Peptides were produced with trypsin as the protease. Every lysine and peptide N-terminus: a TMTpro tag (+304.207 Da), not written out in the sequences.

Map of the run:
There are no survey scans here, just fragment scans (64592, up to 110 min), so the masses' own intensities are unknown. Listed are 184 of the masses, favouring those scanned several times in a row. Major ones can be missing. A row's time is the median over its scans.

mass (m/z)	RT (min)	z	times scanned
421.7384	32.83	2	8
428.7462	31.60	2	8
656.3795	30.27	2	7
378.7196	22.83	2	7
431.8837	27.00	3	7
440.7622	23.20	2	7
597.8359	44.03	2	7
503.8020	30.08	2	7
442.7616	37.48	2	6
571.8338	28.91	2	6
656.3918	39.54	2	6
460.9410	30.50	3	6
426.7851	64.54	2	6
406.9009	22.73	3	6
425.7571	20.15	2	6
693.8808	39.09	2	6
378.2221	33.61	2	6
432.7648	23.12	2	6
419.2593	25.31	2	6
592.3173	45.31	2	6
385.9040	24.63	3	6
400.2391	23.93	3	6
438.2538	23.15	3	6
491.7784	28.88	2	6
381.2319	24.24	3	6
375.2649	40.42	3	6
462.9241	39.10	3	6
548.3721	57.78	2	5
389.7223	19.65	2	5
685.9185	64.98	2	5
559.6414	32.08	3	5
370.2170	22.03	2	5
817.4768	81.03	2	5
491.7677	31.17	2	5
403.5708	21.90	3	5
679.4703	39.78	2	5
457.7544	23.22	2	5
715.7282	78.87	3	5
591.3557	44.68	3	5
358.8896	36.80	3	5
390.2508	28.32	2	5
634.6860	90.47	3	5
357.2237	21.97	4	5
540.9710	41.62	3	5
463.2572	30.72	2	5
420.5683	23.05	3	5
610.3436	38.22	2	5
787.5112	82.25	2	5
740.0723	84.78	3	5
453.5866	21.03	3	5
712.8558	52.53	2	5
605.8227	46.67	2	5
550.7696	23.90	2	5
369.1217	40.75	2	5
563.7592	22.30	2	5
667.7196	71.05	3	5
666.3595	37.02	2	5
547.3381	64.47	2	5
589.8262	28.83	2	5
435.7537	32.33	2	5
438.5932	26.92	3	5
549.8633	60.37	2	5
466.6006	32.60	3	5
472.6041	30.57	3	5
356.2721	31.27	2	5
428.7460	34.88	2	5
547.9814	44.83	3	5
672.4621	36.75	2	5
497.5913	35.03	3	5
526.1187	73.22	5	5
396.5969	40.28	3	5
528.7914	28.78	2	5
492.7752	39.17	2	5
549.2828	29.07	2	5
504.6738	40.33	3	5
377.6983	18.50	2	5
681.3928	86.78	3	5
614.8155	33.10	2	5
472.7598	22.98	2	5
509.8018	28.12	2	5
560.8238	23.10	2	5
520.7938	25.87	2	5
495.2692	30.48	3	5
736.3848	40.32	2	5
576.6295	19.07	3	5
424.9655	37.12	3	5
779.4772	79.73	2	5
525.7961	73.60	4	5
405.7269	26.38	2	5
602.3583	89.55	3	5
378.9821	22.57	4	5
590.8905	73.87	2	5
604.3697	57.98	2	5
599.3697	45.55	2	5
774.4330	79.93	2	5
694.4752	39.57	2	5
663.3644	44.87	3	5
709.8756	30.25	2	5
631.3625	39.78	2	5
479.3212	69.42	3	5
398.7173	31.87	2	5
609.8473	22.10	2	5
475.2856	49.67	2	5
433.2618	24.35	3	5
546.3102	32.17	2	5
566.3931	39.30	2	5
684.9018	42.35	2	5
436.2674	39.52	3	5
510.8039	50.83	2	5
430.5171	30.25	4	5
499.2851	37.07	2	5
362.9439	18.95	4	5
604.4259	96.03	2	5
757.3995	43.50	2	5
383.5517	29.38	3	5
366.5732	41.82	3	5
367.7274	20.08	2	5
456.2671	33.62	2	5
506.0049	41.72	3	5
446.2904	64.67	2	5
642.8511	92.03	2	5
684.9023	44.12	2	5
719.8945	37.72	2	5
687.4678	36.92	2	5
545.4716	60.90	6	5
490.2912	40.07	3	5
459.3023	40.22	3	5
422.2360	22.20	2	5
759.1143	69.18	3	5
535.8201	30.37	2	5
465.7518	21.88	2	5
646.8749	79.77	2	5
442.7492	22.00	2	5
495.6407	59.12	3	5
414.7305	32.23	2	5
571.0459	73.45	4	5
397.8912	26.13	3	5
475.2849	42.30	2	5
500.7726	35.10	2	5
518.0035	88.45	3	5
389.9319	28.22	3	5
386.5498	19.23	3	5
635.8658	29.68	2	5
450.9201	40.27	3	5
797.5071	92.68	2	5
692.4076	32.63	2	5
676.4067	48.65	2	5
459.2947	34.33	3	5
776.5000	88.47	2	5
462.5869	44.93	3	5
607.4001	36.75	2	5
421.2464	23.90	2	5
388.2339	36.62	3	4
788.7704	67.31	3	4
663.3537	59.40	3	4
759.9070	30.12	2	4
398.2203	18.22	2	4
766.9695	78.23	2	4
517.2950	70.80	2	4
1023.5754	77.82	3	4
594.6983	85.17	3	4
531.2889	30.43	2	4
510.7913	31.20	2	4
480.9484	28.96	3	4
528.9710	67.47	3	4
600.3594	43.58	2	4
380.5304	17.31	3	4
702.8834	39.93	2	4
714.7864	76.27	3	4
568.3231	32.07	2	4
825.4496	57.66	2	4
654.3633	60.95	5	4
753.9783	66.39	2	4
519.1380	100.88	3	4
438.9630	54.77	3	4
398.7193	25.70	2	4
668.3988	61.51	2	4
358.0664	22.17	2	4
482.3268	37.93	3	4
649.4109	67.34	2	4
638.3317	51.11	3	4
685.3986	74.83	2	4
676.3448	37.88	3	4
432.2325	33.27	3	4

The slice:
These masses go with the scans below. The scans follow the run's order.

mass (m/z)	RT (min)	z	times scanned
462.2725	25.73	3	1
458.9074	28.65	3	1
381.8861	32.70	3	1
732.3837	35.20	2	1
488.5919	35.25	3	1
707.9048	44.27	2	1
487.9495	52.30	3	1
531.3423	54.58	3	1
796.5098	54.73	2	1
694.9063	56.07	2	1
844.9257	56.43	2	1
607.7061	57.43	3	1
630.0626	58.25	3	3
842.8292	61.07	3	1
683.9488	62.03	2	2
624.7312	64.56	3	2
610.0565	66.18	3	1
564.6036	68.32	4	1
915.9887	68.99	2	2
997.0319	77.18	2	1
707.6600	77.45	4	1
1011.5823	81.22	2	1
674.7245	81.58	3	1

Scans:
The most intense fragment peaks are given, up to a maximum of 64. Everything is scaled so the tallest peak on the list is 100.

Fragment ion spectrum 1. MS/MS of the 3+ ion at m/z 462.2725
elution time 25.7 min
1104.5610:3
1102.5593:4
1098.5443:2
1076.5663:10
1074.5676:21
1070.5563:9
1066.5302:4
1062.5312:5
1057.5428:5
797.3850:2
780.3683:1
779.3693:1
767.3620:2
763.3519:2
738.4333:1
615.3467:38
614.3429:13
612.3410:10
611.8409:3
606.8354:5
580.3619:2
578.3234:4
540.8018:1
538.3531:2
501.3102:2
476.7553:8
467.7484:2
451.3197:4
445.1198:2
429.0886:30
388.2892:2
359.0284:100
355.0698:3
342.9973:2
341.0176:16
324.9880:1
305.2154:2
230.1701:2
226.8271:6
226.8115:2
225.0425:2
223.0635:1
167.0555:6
Call: GREGTEK, 0.45 / GREAESK, 0.10 / something else, 0.45
Assigned peaks under the best match:
451.3197 → y1 +K
580.3619 → y2 +E
738.4333 → y4 +GT
467.7484 → b6^2+
501.3102 → b2-NH3
305.2154 → whole tag

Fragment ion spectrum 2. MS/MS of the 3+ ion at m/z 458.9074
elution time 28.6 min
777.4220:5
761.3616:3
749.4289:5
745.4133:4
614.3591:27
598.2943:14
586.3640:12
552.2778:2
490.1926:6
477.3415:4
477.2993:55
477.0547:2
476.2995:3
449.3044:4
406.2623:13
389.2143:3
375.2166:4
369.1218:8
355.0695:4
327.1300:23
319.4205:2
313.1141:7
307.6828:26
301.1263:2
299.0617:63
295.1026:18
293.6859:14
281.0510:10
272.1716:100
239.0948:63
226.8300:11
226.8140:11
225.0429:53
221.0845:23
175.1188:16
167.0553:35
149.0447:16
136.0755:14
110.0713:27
Call: TAHYPNDPR, 0.99
Assigned peaks:
175.1188 → y1 +R
272.1716 → y2 +P
598.2943 → y5 +PND
761.3616 → y6 +Y
406.2623 → b1 +T
477.2993 → b2 +A
614.3591 → b3 +H
307.6828 → b3^2+
777.4220 → b4 +Y
389.2143 → b4^2+
552.2778 → b7^2+ +PND
449.3044 → a2
586.3640 → a3
749.4289 → a4
327.1300 → int(PND)
490.1926 → int(YPND)
110.0713 → imm. H
136.0755 → imm. Y

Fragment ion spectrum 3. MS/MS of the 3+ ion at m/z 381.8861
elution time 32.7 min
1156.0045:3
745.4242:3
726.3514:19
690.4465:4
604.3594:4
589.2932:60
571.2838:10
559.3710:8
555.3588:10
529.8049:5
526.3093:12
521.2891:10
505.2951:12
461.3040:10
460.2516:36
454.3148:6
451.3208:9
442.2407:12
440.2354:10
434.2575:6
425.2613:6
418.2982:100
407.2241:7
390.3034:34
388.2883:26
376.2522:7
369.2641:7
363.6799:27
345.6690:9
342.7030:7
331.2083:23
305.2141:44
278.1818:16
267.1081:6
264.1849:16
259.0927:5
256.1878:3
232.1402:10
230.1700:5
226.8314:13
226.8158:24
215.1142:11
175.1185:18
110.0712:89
Call: LHEEVGR, 0.99
Assigned peaks:
175.1185 → y1 +R
232.1402 → y2 +G
331.2083 → y3 +V
460.2516 → y4 +E
589.2932 → y5 +E
726.3514 → y6 +H
363.6799 → y6^2+
418.2982 → b1 +L
555.3588 → b2 +H
278.1818 → b2^2+
342.7030 → b3^2+ +E
407.2241 → b4^2+ +E
215.1142 → y2-NH3
442.2407 → y4-H2O
571.2838 → y5-H2O
390.3034 → a1
259.0927 → int(EE)
267.1081 → int(HE)
110.0712 → imm. H
305.2141 → whole tag

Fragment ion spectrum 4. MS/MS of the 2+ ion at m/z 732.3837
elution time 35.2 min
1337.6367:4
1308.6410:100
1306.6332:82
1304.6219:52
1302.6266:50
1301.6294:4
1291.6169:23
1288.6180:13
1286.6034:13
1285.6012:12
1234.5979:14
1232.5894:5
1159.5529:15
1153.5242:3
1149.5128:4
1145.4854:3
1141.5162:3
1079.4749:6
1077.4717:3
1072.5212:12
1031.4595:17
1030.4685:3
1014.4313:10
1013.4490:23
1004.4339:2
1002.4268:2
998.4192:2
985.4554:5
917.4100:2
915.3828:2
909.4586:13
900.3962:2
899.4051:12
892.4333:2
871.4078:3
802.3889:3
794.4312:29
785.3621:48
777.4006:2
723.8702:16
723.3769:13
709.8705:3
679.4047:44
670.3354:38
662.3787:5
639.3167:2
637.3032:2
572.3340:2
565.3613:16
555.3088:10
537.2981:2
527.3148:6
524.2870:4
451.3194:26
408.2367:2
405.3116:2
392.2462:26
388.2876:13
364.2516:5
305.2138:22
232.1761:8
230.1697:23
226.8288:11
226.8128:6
Call: SYDDNNK, 0.99
Assigned peaks:
451.3194 → y1 +K
565.3613 → y2 +N
679.4047 → y3 +N
794.4312 → y4 +D
909.4586 → y5 +D
1072.5212 → y6 +Y
392.2462 → b1 +S
555.3088 → b2 +Y
670.3354 → b3 +D
785.3621 → b4 +D
899.4051 → b5 +N
1013.4490 → b6 +N
662.3787 → y3-NH3
777.4006 → y4-NH3
892.4333 → y5-NH3
537.2981 → b2-H2O
364.2516 → a1
527.3148 → a2
871.4078 → a5
985.4554 → a6
723.3769 → precursor-H2O^2+
723.8702 → precursor-NH3^2+
305.2138 → whole tag

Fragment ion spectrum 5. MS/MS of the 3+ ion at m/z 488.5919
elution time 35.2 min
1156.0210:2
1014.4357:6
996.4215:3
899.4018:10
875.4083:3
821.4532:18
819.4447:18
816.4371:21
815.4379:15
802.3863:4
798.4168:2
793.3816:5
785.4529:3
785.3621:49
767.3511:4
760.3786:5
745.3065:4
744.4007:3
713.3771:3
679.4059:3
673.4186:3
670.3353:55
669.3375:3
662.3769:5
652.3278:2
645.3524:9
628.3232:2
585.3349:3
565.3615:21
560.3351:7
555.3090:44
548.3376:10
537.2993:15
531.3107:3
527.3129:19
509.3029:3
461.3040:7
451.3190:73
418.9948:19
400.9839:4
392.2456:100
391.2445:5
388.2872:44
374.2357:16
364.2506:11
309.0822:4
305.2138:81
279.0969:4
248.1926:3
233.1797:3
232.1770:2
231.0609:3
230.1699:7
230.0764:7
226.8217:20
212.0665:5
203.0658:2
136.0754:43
Same neutral mass as scan 4, in a different charge state and at about the same time. Shared peaks include that scan's b1, b2, b3, b4, b5, y1, y2 and y3.
Call: SYDDNNK, 0.99
Assigned peaks:
451.3190 → y1 +K
565.3615 → y2 +N
679.4059 → y3 +N
392.2456 → b1 +S
555.3090 → b2 +Y
670.3353 → b3 +D
785.3621 → b4 +D
899.4018 → b5 +N
548.3376 → y2-NH3
662.3769 → y3-NH3
537.2993 → b2-H2O
652.3278 → b3-H2O
767.3511 → b4-H2O
996.4215 → b6-NH3
364.2506 → a1
527.3129 → a2
203.0658 → int(DD-CO)
230.0764 → int(DN)
231.0609 → int(DD)
279.0969 → int(YD)
136.0754 → imm. Y
305.2138 → whole tag

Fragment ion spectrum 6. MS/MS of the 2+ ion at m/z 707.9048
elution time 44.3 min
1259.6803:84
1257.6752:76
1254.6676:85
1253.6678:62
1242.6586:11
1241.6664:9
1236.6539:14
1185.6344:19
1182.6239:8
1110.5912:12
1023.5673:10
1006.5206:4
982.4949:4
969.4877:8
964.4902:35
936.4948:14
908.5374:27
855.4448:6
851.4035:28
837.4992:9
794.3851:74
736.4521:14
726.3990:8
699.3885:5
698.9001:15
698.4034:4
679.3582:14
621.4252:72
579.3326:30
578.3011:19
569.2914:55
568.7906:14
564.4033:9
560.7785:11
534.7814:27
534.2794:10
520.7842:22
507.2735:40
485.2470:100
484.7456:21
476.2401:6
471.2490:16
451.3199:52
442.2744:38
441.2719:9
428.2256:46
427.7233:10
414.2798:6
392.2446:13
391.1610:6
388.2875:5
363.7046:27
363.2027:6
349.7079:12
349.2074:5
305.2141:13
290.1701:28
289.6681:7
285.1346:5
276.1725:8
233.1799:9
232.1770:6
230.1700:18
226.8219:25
Call: SDATDGIK, 0.99
Assigned peaks:
451.3199 → y1 +K
564.4033 → y2 +I
621.4252 → y3 +G
736.4521 → y4 +D
837.4992 → y5 +T
908.5374 → y6 +A
1023.5673 → y7 +D
392.2446 → b1 +S
507.2735 → b2 +D
679.3582 → b4 +AT
794.3851 → b5 +D
851.4035 → b6 +G
964.4902 → b7 +I
936.4948 → a7
698.9001 → precursor-H2O^2+
699.3885 → precursor-NH3^2+
305.2141 → whole tag

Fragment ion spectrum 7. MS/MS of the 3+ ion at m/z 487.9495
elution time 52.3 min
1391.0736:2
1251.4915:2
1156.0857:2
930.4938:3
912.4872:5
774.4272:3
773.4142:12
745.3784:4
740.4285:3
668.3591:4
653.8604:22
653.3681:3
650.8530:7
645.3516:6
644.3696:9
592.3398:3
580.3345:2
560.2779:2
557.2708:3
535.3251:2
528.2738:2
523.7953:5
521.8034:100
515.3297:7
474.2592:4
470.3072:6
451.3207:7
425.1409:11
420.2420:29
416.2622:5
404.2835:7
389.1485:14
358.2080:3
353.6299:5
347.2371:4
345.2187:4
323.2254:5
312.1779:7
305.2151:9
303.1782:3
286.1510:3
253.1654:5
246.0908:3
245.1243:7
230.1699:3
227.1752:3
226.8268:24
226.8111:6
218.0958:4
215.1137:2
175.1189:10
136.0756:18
Call: DLREEVLAGR, 0.99
Assigned peaks:
175.1189 → y1 +R
303.1782 → y3 +AG
416.2622 → y4 +L
515.3297 → y5 +V
644.3696 → y6 +E
773.4142 → y7 +E
521.8034 → y9^2+ +LR
420.2420 → b1 +D
345.2187 → b3^2+ +LR
474.2592 → b5^2+ +EE
523.7953 → b6^2+ +V
580.3345 → b7^2+ +L
215.1137 → y2-NH3
286.1510 → y3-NH3
912.4872 → y8-NH3
930.4938 → b5-NH3
528.2738 → int(LREE)
305.2151 → whole tag

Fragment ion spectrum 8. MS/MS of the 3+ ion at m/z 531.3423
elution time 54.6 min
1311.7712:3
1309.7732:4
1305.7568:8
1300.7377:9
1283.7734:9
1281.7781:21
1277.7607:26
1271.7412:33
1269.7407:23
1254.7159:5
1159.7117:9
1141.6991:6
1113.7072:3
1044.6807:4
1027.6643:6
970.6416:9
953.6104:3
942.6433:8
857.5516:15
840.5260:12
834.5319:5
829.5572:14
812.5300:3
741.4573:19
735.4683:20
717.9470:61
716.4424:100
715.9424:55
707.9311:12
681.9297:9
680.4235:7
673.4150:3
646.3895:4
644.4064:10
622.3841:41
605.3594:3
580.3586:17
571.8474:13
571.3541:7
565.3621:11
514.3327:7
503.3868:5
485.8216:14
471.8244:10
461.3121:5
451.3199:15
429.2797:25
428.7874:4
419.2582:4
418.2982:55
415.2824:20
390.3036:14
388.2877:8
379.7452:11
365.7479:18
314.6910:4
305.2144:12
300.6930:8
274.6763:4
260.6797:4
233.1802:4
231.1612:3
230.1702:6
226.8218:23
Call: RSPLVLGNK, 0.99
Assigned peaks:
451.3199 → y1 +K
565.3621 → y2 +N
622.3841 → y3 +G
735.4683 → y4 +L
834.5319 → y5 +V
1044.6807 → y7 +PL
461.3121 → b1 +R
231.1612 → b1^2+
274.6763 → b2^2+ +S
379.7452 → b4^2+ +PL
857.5516 → b5 +V
429.2797 → b5^2+
970.6416 → b6 +L
485.8216 → b6^2+
1027.6643 → b7 +G
514.3327 → b7^2+
1141.6991 → b8 +N
571.3541 → b8^2+
605.3594 → y3-NH3
314.6910 → b3-NH3^2+
741.4573 → b4-NH3
840.5260 → b5-NH3
953.6104 → b6-NH3
829.5572 → a5
942.6433 → a6
1113.7072 → a8
305.2144 → whole tag

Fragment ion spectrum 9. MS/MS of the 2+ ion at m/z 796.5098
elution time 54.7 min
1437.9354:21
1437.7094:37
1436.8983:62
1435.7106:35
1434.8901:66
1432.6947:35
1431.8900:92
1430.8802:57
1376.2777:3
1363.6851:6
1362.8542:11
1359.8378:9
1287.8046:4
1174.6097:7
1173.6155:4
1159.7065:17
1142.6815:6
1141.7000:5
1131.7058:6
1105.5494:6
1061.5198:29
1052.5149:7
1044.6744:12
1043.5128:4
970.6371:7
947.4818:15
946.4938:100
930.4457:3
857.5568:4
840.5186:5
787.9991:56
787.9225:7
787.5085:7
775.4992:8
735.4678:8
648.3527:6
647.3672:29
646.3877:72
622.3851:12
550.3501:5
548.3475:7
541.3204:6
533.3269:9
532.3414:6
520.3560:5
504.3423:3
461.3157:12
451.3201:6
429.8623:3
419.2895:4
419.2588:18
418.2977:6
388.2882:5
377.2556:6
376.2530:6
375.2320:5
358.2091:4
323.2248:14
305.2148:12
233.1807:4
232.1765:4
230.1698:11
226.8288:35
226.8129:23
Same neutral mass as scan 8, at another charge and at about the same time. Shared peaks include that scan's b1, b5, b6, b8, y1, y3, y4 and y7.
Call: RSPLVLGNK, 0.90
Assigned peaks:
451.3201 → y1 +K
622.3851 → y3 +GN
735.4678 → y4 +L
1044.6744 → y7 +PLV
1131.7058 → y8 +S
461.3157 → b1 +R
548.3475 → b2 +S
857.5568 → b5 +PLV
970.6371 → b6 +L
1141.7000 → b8 +GN
840.5186 → b5-NH3
520.3560 → a2
787.5085 → precursor-H2O^2+
787.9991 → precursor-NH3^2+
305.2148 → whole tag

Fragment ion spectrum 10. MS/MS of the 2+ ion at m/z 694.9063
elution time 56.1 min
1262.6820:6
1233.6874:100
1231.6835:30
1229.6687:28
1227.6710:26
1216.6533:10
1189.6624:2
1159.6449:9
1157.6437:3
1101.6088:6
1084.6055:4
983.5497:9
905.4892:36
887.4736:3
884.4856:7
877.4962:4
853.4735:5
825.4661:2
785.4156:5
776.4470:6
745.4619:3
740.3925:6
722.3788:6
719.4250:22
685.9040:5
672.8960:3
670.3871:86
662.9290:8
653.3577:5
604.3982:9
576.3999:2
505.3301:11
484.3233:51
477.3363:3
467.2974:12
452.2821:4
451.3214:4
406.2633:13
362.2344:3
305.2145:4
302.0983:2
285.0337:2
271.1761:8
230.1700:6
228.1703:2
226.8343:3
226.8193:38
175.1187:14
Call: TVVDGEPVLR, 0.99
Assigned peaks:
175.1187 → y1 +R
484.3233 → y4 +PVL
670.3871 → y6 +GE
785.4156 → y7 +D
884.4856 → y8 +V
983.5497 → y9 +V
406.2633 → b1 +T
505.3301 → b2 +V
604.3982 → b3 +V
719.4250 → b4 +D
776.4470 → b5 +G
905.4892 → b6 +E
1101.6088 → b8 +PV
271.1761 → y2-NH3
467.2974 → y4-NH3
653.3577 → y6-NH3
887.4736 → b6-H2O
477.3363 → a2
576.3999 → a3
877.4962 → a6
685.9040 → precursor-H2O^2+
302.0983 → int(DGE)
305.2145 → whole tag

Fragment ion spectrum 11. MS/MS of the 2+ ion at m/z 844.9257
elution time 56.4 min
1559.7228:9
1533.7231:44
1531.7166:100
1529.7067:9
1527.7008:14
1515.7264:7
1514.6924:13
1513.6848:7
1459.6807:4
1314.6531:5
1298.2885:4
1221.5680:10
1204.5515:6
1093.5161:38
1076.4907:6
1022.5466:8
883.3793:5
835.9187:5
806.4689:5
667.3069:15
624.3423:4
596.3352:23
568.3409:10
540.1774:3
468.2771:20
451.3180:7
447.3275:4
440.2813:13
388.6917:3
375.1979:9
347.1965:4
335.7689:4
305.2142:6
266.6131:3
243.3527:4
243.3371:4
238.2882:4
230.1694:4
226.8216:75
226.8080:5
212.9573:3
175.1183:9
Call: YQPLSEYEAQ(deam)R, 0.98
Assigned peaks:
175.1183 → y1 +R
375.1979 → y3 +AQ(deam)
667.3069 → y5 +YE
883.3793 → y7 +SE
1093.5161 → y9 +PL
1221.5680 → y10 +Q
468.2771 → b1 +Y
596.3352 → b2 +Q
806.4689 → b4 +PL
1022.5466 → b6 +SE
1314.6531 → b8 +YE
1076.4907 → y9-NH3
1204.5515 → y10-NH3
440.2813 → a1
568.3409 → a2
835.9187 → precursor-H2O^2+
305.2142 → whole tag

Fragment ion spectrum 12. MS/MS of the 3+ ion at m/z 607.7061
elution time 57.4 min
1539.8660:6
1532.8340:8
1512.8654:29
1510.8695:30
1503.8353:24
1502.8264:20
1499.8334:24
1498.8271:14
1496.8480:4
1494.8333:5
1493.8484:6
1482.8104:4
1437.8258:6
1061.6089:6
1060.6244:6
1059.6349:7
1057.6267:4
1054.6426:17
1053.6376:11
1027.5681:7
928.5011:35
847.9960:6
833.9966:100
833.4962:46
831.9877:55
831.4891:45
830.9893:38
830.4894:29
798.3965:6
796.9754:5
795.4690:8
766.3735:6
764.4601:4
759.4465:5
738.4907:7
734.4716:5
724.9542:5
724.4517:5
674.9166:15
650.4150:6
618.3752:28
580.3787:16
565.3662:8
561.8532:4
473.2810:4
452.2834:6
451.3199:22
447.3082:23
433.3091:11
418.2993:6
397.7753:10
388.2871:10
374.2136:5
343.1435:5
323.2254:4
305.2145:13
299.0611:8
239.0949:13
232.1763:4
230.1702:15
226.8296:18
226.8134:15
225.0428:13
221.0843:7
Call: GKVPMNIVAQR, 0.90
Assigned peaks:
374.2136 → y3 +AQR
473.2810 → y4 +V
928.5011 → y8
1027.5681 → y9 +V
397.7753 → b2^2+ +GK
447.3082 → b3^2+ +V
618.3752 → b6^2+ +PMN
674.9166 → b7^2+ +I
724.4517 → b8^2+ +V
305.2145 → whole tag
724.9542 → b8^2+ 13C

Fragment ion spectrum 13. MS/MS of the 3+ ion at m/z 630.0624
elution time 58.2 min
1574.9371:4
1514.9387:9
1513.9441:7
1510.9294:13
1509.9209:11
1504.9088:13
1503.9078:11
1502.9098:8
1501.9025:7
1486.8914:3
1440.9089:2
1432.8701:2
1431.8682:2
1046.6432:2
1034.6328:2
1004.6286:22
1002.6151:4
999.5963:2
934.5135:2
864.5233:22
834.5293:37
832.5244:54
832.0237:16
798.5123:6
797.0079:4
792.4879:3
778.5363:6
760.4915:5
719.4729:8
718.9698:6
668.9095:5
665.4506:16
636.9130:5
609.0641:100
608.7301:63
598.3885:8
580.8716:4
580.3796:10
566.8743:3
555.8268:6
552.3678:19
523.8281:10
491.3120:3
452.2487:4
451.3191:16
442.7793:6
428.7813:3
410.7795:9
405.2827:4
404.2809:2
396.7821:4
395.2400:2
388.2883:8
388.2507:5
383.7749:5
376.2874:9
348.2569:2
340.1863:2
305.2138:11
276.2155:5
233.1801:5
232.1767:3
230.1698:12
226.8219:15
Call: M(ox)KPEILTK, 0.99
Assigned peaks:
451.3191 → y1 +K
552.3678 → y2 +T
665.4506 → y3 +L
778.5363 → y4 +I
1004.6286 → y6 +PE
718.9698 → y7^2+ +K
452.2487 → b1 +M(ox)
442.7793 → b2^2+ +K
555.8268 → b4^2+ +PE
668.9095 → b6^2+ +IL
1046.6432 → b4-CH4SO
608.7301 → precursor-CH4SO^3+
305.2138 → whole tag
609.0641 → precursor-CH4SO^3+ 13C
719.4729 → y7^2+ 13C

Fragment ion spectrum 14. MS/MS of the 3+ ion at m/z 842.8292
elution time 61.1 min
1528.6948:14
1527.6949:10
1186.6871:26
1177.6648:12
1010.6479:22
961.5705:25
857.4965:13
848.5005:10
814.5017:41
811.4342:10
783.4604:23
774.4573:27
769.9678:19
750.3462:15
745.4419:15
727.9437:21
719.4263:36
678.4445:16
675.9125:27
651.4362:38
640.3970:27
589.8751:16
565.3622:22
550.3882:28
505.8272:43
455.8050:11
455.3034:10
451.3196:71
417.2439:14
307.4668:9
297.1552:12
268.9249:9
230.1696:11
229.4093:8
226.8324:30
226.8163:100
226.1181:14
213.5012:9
Call: KTATPATASQFYTVK, 0.99
Assigned peaks:
451.3196 → y1 +K
550.3882 → y2 +V
651.4362 → y3 +T
814.5017 → y4 +Y
961.5705 → y5 +F
455.3034 → b3^2+ +KTA
1010.6479 → b4 +T
505.8272 → b4^2+
589.8751 → b6^2+ +PA
640.3970 → b7^2+ +T
675.9125 → b8^2+ +A
719.4263 → b9^2+ +S
783.4604 → b10^2+ +Q
774.4573 → b10-H2O^2+
455.8050 → b3^2+ 13C

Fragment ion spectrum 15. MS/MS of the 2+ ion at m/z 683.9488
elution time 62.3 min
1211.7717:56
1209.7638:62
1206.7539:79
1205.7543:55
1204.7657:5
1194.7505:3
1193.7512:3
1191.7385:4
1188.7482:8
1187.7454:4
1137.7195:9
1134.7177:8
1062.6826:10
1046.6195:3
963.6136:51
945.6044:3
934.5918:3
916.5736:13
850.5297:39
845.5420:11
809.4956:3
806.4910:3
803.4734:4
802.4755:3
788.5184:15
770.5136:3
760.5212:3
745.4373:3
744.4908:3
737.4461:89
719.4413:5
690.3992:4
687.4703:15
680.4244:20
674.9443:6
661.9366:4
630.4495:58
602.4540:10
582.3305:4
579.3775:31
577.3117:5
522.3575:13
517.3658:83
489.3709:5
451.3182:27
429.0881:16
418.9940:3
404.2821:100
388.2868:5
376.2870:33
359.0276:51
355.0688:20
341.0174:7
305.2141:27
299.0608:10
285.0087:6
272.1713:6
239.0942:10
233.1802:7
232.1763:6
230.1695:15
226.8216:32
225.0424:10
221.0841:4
Call: VLIGTGAK, 0.99
Assigned peaks:
451.3182 → y1 +K
522.3575 → y2 +A
579.3775 → y3 +G
680.4244 → y4 +T
737.4461 → y5 +G
850.5297 → y6 +I
963.6136 → y7 +L
404.2821 → b1 +V
517.3658 → b2 +L
630.4495 → b3 +I
687.4703 → b4 +G
788.5184 → b5 +T
845.5420 → b6 +G
916.5736 → b7 +A
719.4413 → y5-H2O
945.6044 → y7-H2O
770.5136 → b5-H2O
376.2870 → a1
489.3709 → a2
602.4540 → a3
760.5212 → a5
674.9443 → precursor-H2O^2+
305.2141 → whole tag

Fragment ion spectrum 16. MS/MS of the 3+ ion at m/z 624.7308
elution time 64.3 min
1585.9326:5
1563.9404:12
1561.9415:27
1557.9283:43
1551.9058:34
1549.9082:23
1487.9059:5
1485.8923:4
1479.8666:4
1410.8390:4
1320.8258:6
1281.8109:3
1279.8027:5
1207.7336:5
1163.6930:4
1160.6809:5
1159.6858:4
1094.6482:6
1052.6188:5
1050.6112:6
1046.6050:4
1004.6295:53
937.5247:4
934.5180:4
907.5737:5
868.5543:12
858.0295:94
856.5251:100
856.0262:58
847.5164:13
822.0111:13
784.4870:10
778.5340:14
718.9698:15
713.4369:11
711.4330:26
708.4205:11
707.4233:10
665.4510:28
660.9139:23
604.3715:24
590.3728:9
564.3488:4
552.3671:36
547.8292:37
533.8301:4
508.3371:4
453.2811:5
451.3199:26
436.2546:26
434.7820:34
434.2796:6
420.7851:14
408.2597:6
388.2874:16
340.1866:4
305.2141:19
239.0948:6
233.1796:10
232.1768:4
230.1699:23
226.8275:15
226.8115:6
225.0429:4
Compared with scan 13, this peptide measures about 15.99 Da lighter. The peaks in common include scan 13's y1, y2, y3, y4, y6 and y7^2+. Shifted by that mass, divided by the ion's charge: that scan's b1 to 436.2546, b2^2+ to 434.7820, b4^2+ to 547.8292, b6^2+ to 660.9139.
Call: MKPEILTK, 0.99
Assigned peaks:
451.3199 → y1 +K
552.3671 → y2 +T
665.4510 → y3 +L
778.5340 → y4 +I
907.5737 → y5 +E
1004.6295 → y6 +P
718.9698 → y7^2+ +K
436.2546 → b1 +M
868.5543 → b2 +K
434.7820 → b2^2+
1094.6482 → b4 +PE
547.8292 → b4^2+
1207.7336 → b5 +I
604.3715 → b5^2+
1320.8258 → b6 +L
660.9139 → b6^2+
711.4330 → b7^2+ +T
408.2597 → a1
340.1866 → int(PEI)
305.2141 → whole tag

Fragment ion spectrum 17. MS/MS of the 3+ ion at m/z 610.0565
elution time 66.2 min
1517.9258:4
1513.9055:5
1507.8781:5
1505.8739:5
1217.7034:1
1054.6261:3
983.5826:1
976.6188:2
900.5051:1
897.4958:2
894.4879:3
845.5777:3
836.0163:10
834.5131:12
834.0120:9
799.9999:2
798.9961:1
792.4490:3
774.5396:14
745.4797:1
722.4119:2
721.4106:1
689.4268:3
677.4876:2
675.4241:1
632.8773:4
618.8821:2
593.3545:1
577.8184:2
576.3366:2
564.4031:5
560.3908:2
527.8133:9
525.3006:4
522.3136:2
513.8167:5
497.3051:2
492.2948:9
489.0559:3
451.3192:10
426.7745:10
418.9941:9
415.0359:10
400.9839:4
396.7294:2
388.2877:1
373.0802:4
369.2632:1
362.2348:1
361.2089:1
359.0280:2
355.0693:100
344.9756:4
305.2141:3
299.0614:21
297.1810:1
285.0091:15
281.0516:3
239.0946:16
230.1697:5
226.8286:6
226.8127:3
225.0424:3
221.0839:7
Call: KDMAPLLK, 0.99
Assigned peaks:
451.3192 → y1 +K
564.4031 → y2 +L
677.4876 → y3 +L
774.5396 → y4 +P
845.5777 → y5 +A
976.6188 → y6 +M
369.2632 → b1^2+ +K
426.7745 → b2^2+ +D
983.5826 → b3 +M
492.2948 → b3^2+
1054.6261 → b4 +A
527.8133 → b4^2+
576.3366 → b5^2+ +P
632.8773 → b6^2+ +L
689.4268 → b7^2+ +L
305.2141 → whole tag

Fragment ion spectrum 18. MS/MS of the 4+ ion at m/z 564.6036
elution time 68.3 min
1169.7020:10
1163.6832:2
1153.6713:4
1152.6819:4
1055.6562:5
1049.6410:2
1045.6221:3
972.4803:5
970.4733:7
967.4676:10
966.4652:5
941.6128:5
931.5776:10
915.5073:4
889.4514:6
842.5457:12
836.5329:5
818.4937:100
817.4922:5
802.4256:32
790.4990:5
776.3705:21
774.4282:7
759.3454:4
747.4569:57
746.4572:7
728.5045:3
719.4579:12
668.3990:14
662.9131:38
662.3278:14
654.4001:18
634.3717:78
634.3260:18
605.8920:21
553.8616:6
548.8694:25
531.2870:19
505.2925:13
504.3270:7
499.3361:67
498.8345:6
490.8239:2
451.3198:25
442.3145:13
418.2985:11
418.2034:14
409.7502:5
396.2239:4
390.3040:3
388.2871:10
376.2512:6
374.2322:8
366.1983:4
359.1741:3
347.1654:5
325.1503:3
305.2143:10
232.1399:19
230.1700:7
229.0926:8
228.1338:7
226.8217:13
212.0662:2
Call: LTDLAINNVNKK, 0.50 / LTDLALNNVNKK, 0.50
Assigned peaks under the best match:
451.3198 → y1 +K
442.3145 → y2^2+ +K
499.3361 → y3^2+ +N
548.8694 → y4^2+ +V
605.8920 → y5^2+ +N
662.9131 → y6^2+ +N
719.4579 → y7^2+ +I
418.2985 → b1 +L
634.3717 → b3 +TD
747.4569 → b4 +L
818.4937 → b5 +A
931.5776 → b6 +I
1045.6221 → b7 +N
490.8239 → y3-NH3^2+
654.4001 → y6-NH3^2+
746.4572 → y8-NH3^2+
390.3040 → a1
790.4990 → a5
228.1338 → int(IN)
229.0926 → int(NN)
305.2143 → whole tag
Apparently also in the isolation window: AEEPALNMLADGR (3+, m/z 564.30): y2 232.1399, y3 347.1654, y4 418.2034, b2 505.2925, y5 531.2870, y6 662.3278, y7 776.3705, b5 802.4256, y8 889.4514, b6 915.5073

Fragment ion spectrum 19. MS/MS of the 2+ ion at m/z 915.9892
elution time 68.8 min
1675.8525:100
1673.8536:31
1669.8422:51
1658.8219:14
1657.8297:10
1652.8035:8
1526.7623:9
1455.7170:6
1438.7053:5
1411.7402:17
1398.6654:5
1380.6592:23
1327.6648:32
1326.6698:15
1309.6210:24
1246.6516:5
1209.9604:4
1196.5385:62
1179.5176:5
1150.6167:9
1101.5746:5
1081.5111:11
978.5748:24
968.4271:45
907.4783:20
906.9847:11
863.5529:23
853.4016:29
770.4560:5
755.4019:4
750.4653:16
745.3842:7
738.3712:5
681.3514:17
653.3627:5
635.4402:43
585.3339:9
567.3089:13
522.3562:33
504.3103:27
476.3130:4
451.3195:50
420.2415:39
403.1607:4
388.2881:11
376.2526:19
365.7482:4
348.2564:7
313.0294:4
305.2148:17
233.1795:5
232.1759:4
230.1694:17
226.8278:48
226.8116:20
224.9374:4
Call: DFNGDDLDLAK, 0.99
Assigned peaks:
451.3195 → y1 +K
522.3562 → y2 +A
635.4402 → y3 +L
750.4653 → y4 +D
863.5529 → y5 +L
978.5748 → y6 +D
1150.6167 → y8 +GD
1411.7402 → y10 +FN
420.2415 → b1 +D
567.3089 → b2 +F
681.3514 → b3 +N
738.3712 → b4 +G
853.4016 → b5 +D
968.4271 → b6 +D
1081.5111 → b7 +L
1196.5385 → b8 +D
1309.6210 → b9 +L
1380.6592 → b10 +A
1246.6516 → y9-H2O
1179.5176 → b8-NH3
653.3627 → a3
906.9847 → precursor-H2O^2+
907.4783 → precursor-NH3^2+
305.2148 → whole tag

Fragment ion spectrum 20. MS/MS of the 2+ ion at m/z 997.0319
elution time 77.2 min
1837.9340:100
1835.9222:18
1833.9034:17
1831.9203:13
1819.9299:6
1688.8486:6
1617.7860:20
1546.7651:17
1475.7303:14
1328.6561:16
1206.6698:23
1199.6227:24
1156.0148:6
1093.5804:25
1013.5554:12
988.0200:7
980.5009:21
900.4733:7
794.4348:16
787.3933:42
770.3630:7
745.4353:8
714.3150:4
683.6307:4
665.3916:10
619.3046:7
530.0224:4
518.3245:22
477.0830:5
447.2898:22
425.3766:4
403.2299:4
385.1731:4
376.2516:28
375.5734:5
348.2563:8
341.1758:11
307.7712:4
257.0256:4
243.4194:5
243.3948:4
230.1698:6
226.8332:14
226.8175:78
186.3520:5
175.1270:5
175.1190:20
Call: AAAFEGELIPASQ(deam)IDR, 0.98
Assigned peaks:
175.1190 → y1 +R
403.2299 → y3 +ID
619.3046 → y5 +SQ(deam)
787.3933 → y7 +PA
900.4733 → y8 +I
1013.5554 → y9 +L
1199.6227 → y11 +GE
1328.6561 → y12 +E
1475.7303 → y13 +F
1546.7651 → y14 +A
1617.7860 → y15 +A
376.2516 → b1 +A
447.2898 → b2 +A
518.3245 → b3 +A
665.3916 → b4 +F
794.4348 → b5 +E
980.5009 → b7 +GE
1093.5804 → b8 +L
1206.6698 → b9 +I
770.3630 → y7-NH3
348.2563 → a1
988.0200 → precursor-H2O^2+
385.1731 → int(PASQ(deam))

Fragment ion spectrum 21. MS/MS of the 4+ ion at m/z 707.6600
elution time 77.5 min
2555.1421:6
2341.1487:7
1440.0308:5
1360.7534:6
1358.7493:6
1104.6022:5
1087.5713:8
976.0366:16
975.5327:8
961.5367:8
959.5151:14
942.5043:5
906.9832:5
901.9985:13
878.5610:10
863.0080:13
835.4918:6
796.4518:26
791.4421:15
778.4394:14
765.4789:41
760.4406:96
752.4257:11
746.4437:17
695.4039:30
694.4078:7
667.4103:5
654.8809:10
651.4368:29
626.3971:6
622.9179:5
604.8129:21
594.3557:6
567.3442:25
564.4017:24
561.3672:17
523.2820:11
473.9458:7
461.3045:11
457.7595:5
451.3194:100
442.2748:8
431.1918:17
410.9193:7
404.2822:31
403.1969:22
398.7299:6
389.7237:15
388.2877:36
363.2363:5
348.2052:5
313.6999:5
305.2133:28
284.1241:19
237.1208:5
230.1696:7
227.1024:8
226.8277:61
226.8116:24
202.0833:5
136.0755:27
Call: VYQTYQKPEGFINSLK, 0.99
Assigned peaks:
451.3194 → y1 +K
564.4017 → y2 +L
651.4368 → y3 +S
765.4789 → y4 +N
878.5610 → y5 +I
654.8809 → y9^2+
404.2822 → b1 +V
567.3442 → b2 +Y
695.4039 → b3 +Q
796.4518 → b4 +T
959.5151 → b5 +Y
1087.5713 → b6 +Q
760.4406 → b7^2+ +K
901.9985 → b10^2+ +PEG
975.5327 → b11^2+ +F
778.4394 → b4-H2O
667.4103 → a3
202.0833 → int(NS)
227.1024 → int(PE)
284.1241 → int(PEG)
431.1918 → int(PEGF)
561.3672 → int(QK)
136.0755 → imm. Y
305.2133 → whole tag
976.0366 → b11^2+ 13C

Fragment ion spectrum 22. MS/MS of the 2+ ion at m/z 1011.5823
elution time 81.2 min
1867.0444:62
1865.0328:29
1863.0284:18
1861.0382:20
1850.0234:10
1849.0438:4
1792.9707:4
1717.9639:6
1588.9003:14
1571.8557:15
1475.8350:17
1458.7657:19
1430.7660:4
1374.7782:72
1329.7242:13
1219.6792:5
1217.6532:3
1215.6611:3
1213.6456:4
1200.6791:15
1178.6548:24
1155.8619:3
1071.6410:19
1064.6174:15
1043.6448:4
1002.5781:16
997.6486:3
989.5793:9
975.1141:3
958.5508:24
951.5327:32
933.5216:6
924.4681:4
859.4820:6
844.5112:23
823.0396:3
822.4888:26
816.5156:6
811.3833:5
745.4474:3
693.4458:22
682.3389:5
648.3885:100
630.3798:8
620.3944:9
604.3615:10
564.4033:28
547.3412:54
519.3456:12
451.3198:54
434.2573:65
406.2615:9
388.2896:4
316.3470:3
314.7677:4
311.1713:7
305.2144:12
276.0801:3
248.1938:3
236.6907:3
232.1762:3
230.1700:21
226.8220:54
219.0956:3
Call: EITPVNIEEELK, 0.99
Assigned peaks:
451.3198 → y1 +K
564.4033 → y2 +L
693.4458 → y3 +E
822.4888 → y4 +E
951.5327 → y5 +E
1064.6174 → y6 +I
1178.6548 → y7 +N
1374.7782 → y9 +PV
1475.8350 → y10 +T
1588.9003 → y11 +I
434.2573 → b1 +E
547.3412 → b2 +I
648.3885 → b3 +T
745.4474 → b4 +P
844.5112 → b5 +V
958.5508 → b6 +N
1071.6410 → b7 +I
1200.6791 → b8 +E
1329.7242 → b9 +E
1458.7657 → b10 +E
1571.8557 → b11 +L
933.5216 → y5-H2O
630.3798 → b3-H2O
406.2615 → a1
519.3456 → a2
620.3944 → a3
816.5156 → a5
1043.6448 → a7
1430.7660 → a10
1002.5781 → precursor-H2O^2+
311.1713 → int(PVN)
682.3389 → int(PVNIEE)
305.2144 → whole tag

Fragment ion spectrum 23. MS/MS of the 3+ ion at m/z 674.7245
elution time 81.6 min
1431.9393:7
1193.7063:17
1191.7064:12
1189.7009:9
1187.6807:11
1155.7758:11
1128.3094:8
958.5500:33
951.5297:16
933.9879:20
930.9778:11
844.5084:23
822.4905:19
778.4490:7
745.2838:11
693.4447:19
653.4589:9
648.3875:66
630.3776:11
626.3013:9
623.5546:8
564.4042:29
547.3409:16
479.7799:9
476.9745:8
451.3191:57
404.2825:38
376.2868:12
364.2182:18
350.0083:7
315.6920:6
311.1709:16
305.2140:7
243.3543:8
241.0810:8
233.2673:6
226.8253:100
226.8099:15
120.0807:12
The same neutral mass as scan 22, in a different charge state and at about the same time. The peaks in common include that scan's b3, b5, b6, y1, y2, y3, y4 and y5.
Call: EITPVNIEEELK, 0.99
Assigned peaks:
451.3191 → y1 +K
564.4042 → y2 +L
693.4447 → y3 +E
822.4905 → y4 +E
951.5297 → y5 +E
547.3409 → b2 +EI
648.3875 → b3 +T
844.5084 → b5 +PV
958.5500 → b6 +N
630.3776 → b3-H2O
311.1709 → int(PVN)
305.2140 → whole tag

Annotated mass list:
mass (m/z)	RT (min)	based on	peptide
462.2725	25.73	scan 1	GREGTEK (only a guess)
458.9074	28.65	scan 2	TAHYPNDPR
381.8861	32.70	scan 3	LHEEVGR
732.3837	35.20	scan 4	SYDDNNK
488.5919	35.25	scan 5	SYDDNNK
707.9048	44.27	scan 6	SDATDGIK
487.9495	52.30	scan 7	DLREEVLAGR
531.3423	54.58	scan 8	RSPLVLGNK
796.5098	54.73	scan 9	RSPLVLGNK
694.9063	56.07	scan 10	TVVDGEPVLR
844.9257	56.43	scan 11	YQPLSEYEAQ(deam)R
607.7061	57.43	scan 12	GKVPMNIVAQR
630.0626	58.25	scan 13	M(ox)KPEILTK
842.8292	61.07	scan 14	KTATPATASQFYTVK
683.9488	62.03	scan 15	VLIGTGAK
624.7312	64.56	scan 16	MKPEILTK
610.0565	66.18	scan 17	KDMAPLLK
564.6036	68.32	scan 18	LTDLAINNVNKK (I or L uncertain)
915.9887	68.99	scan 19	DFNGDDLDLAK
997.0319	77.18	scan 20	AAAFEGELIPASQ(deam)IDR
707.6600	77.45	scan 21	VYQTYQKPEGFINSLK
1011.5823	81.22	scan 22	EITPVNIEEELK
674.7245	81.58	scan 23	EITPVNIEEELK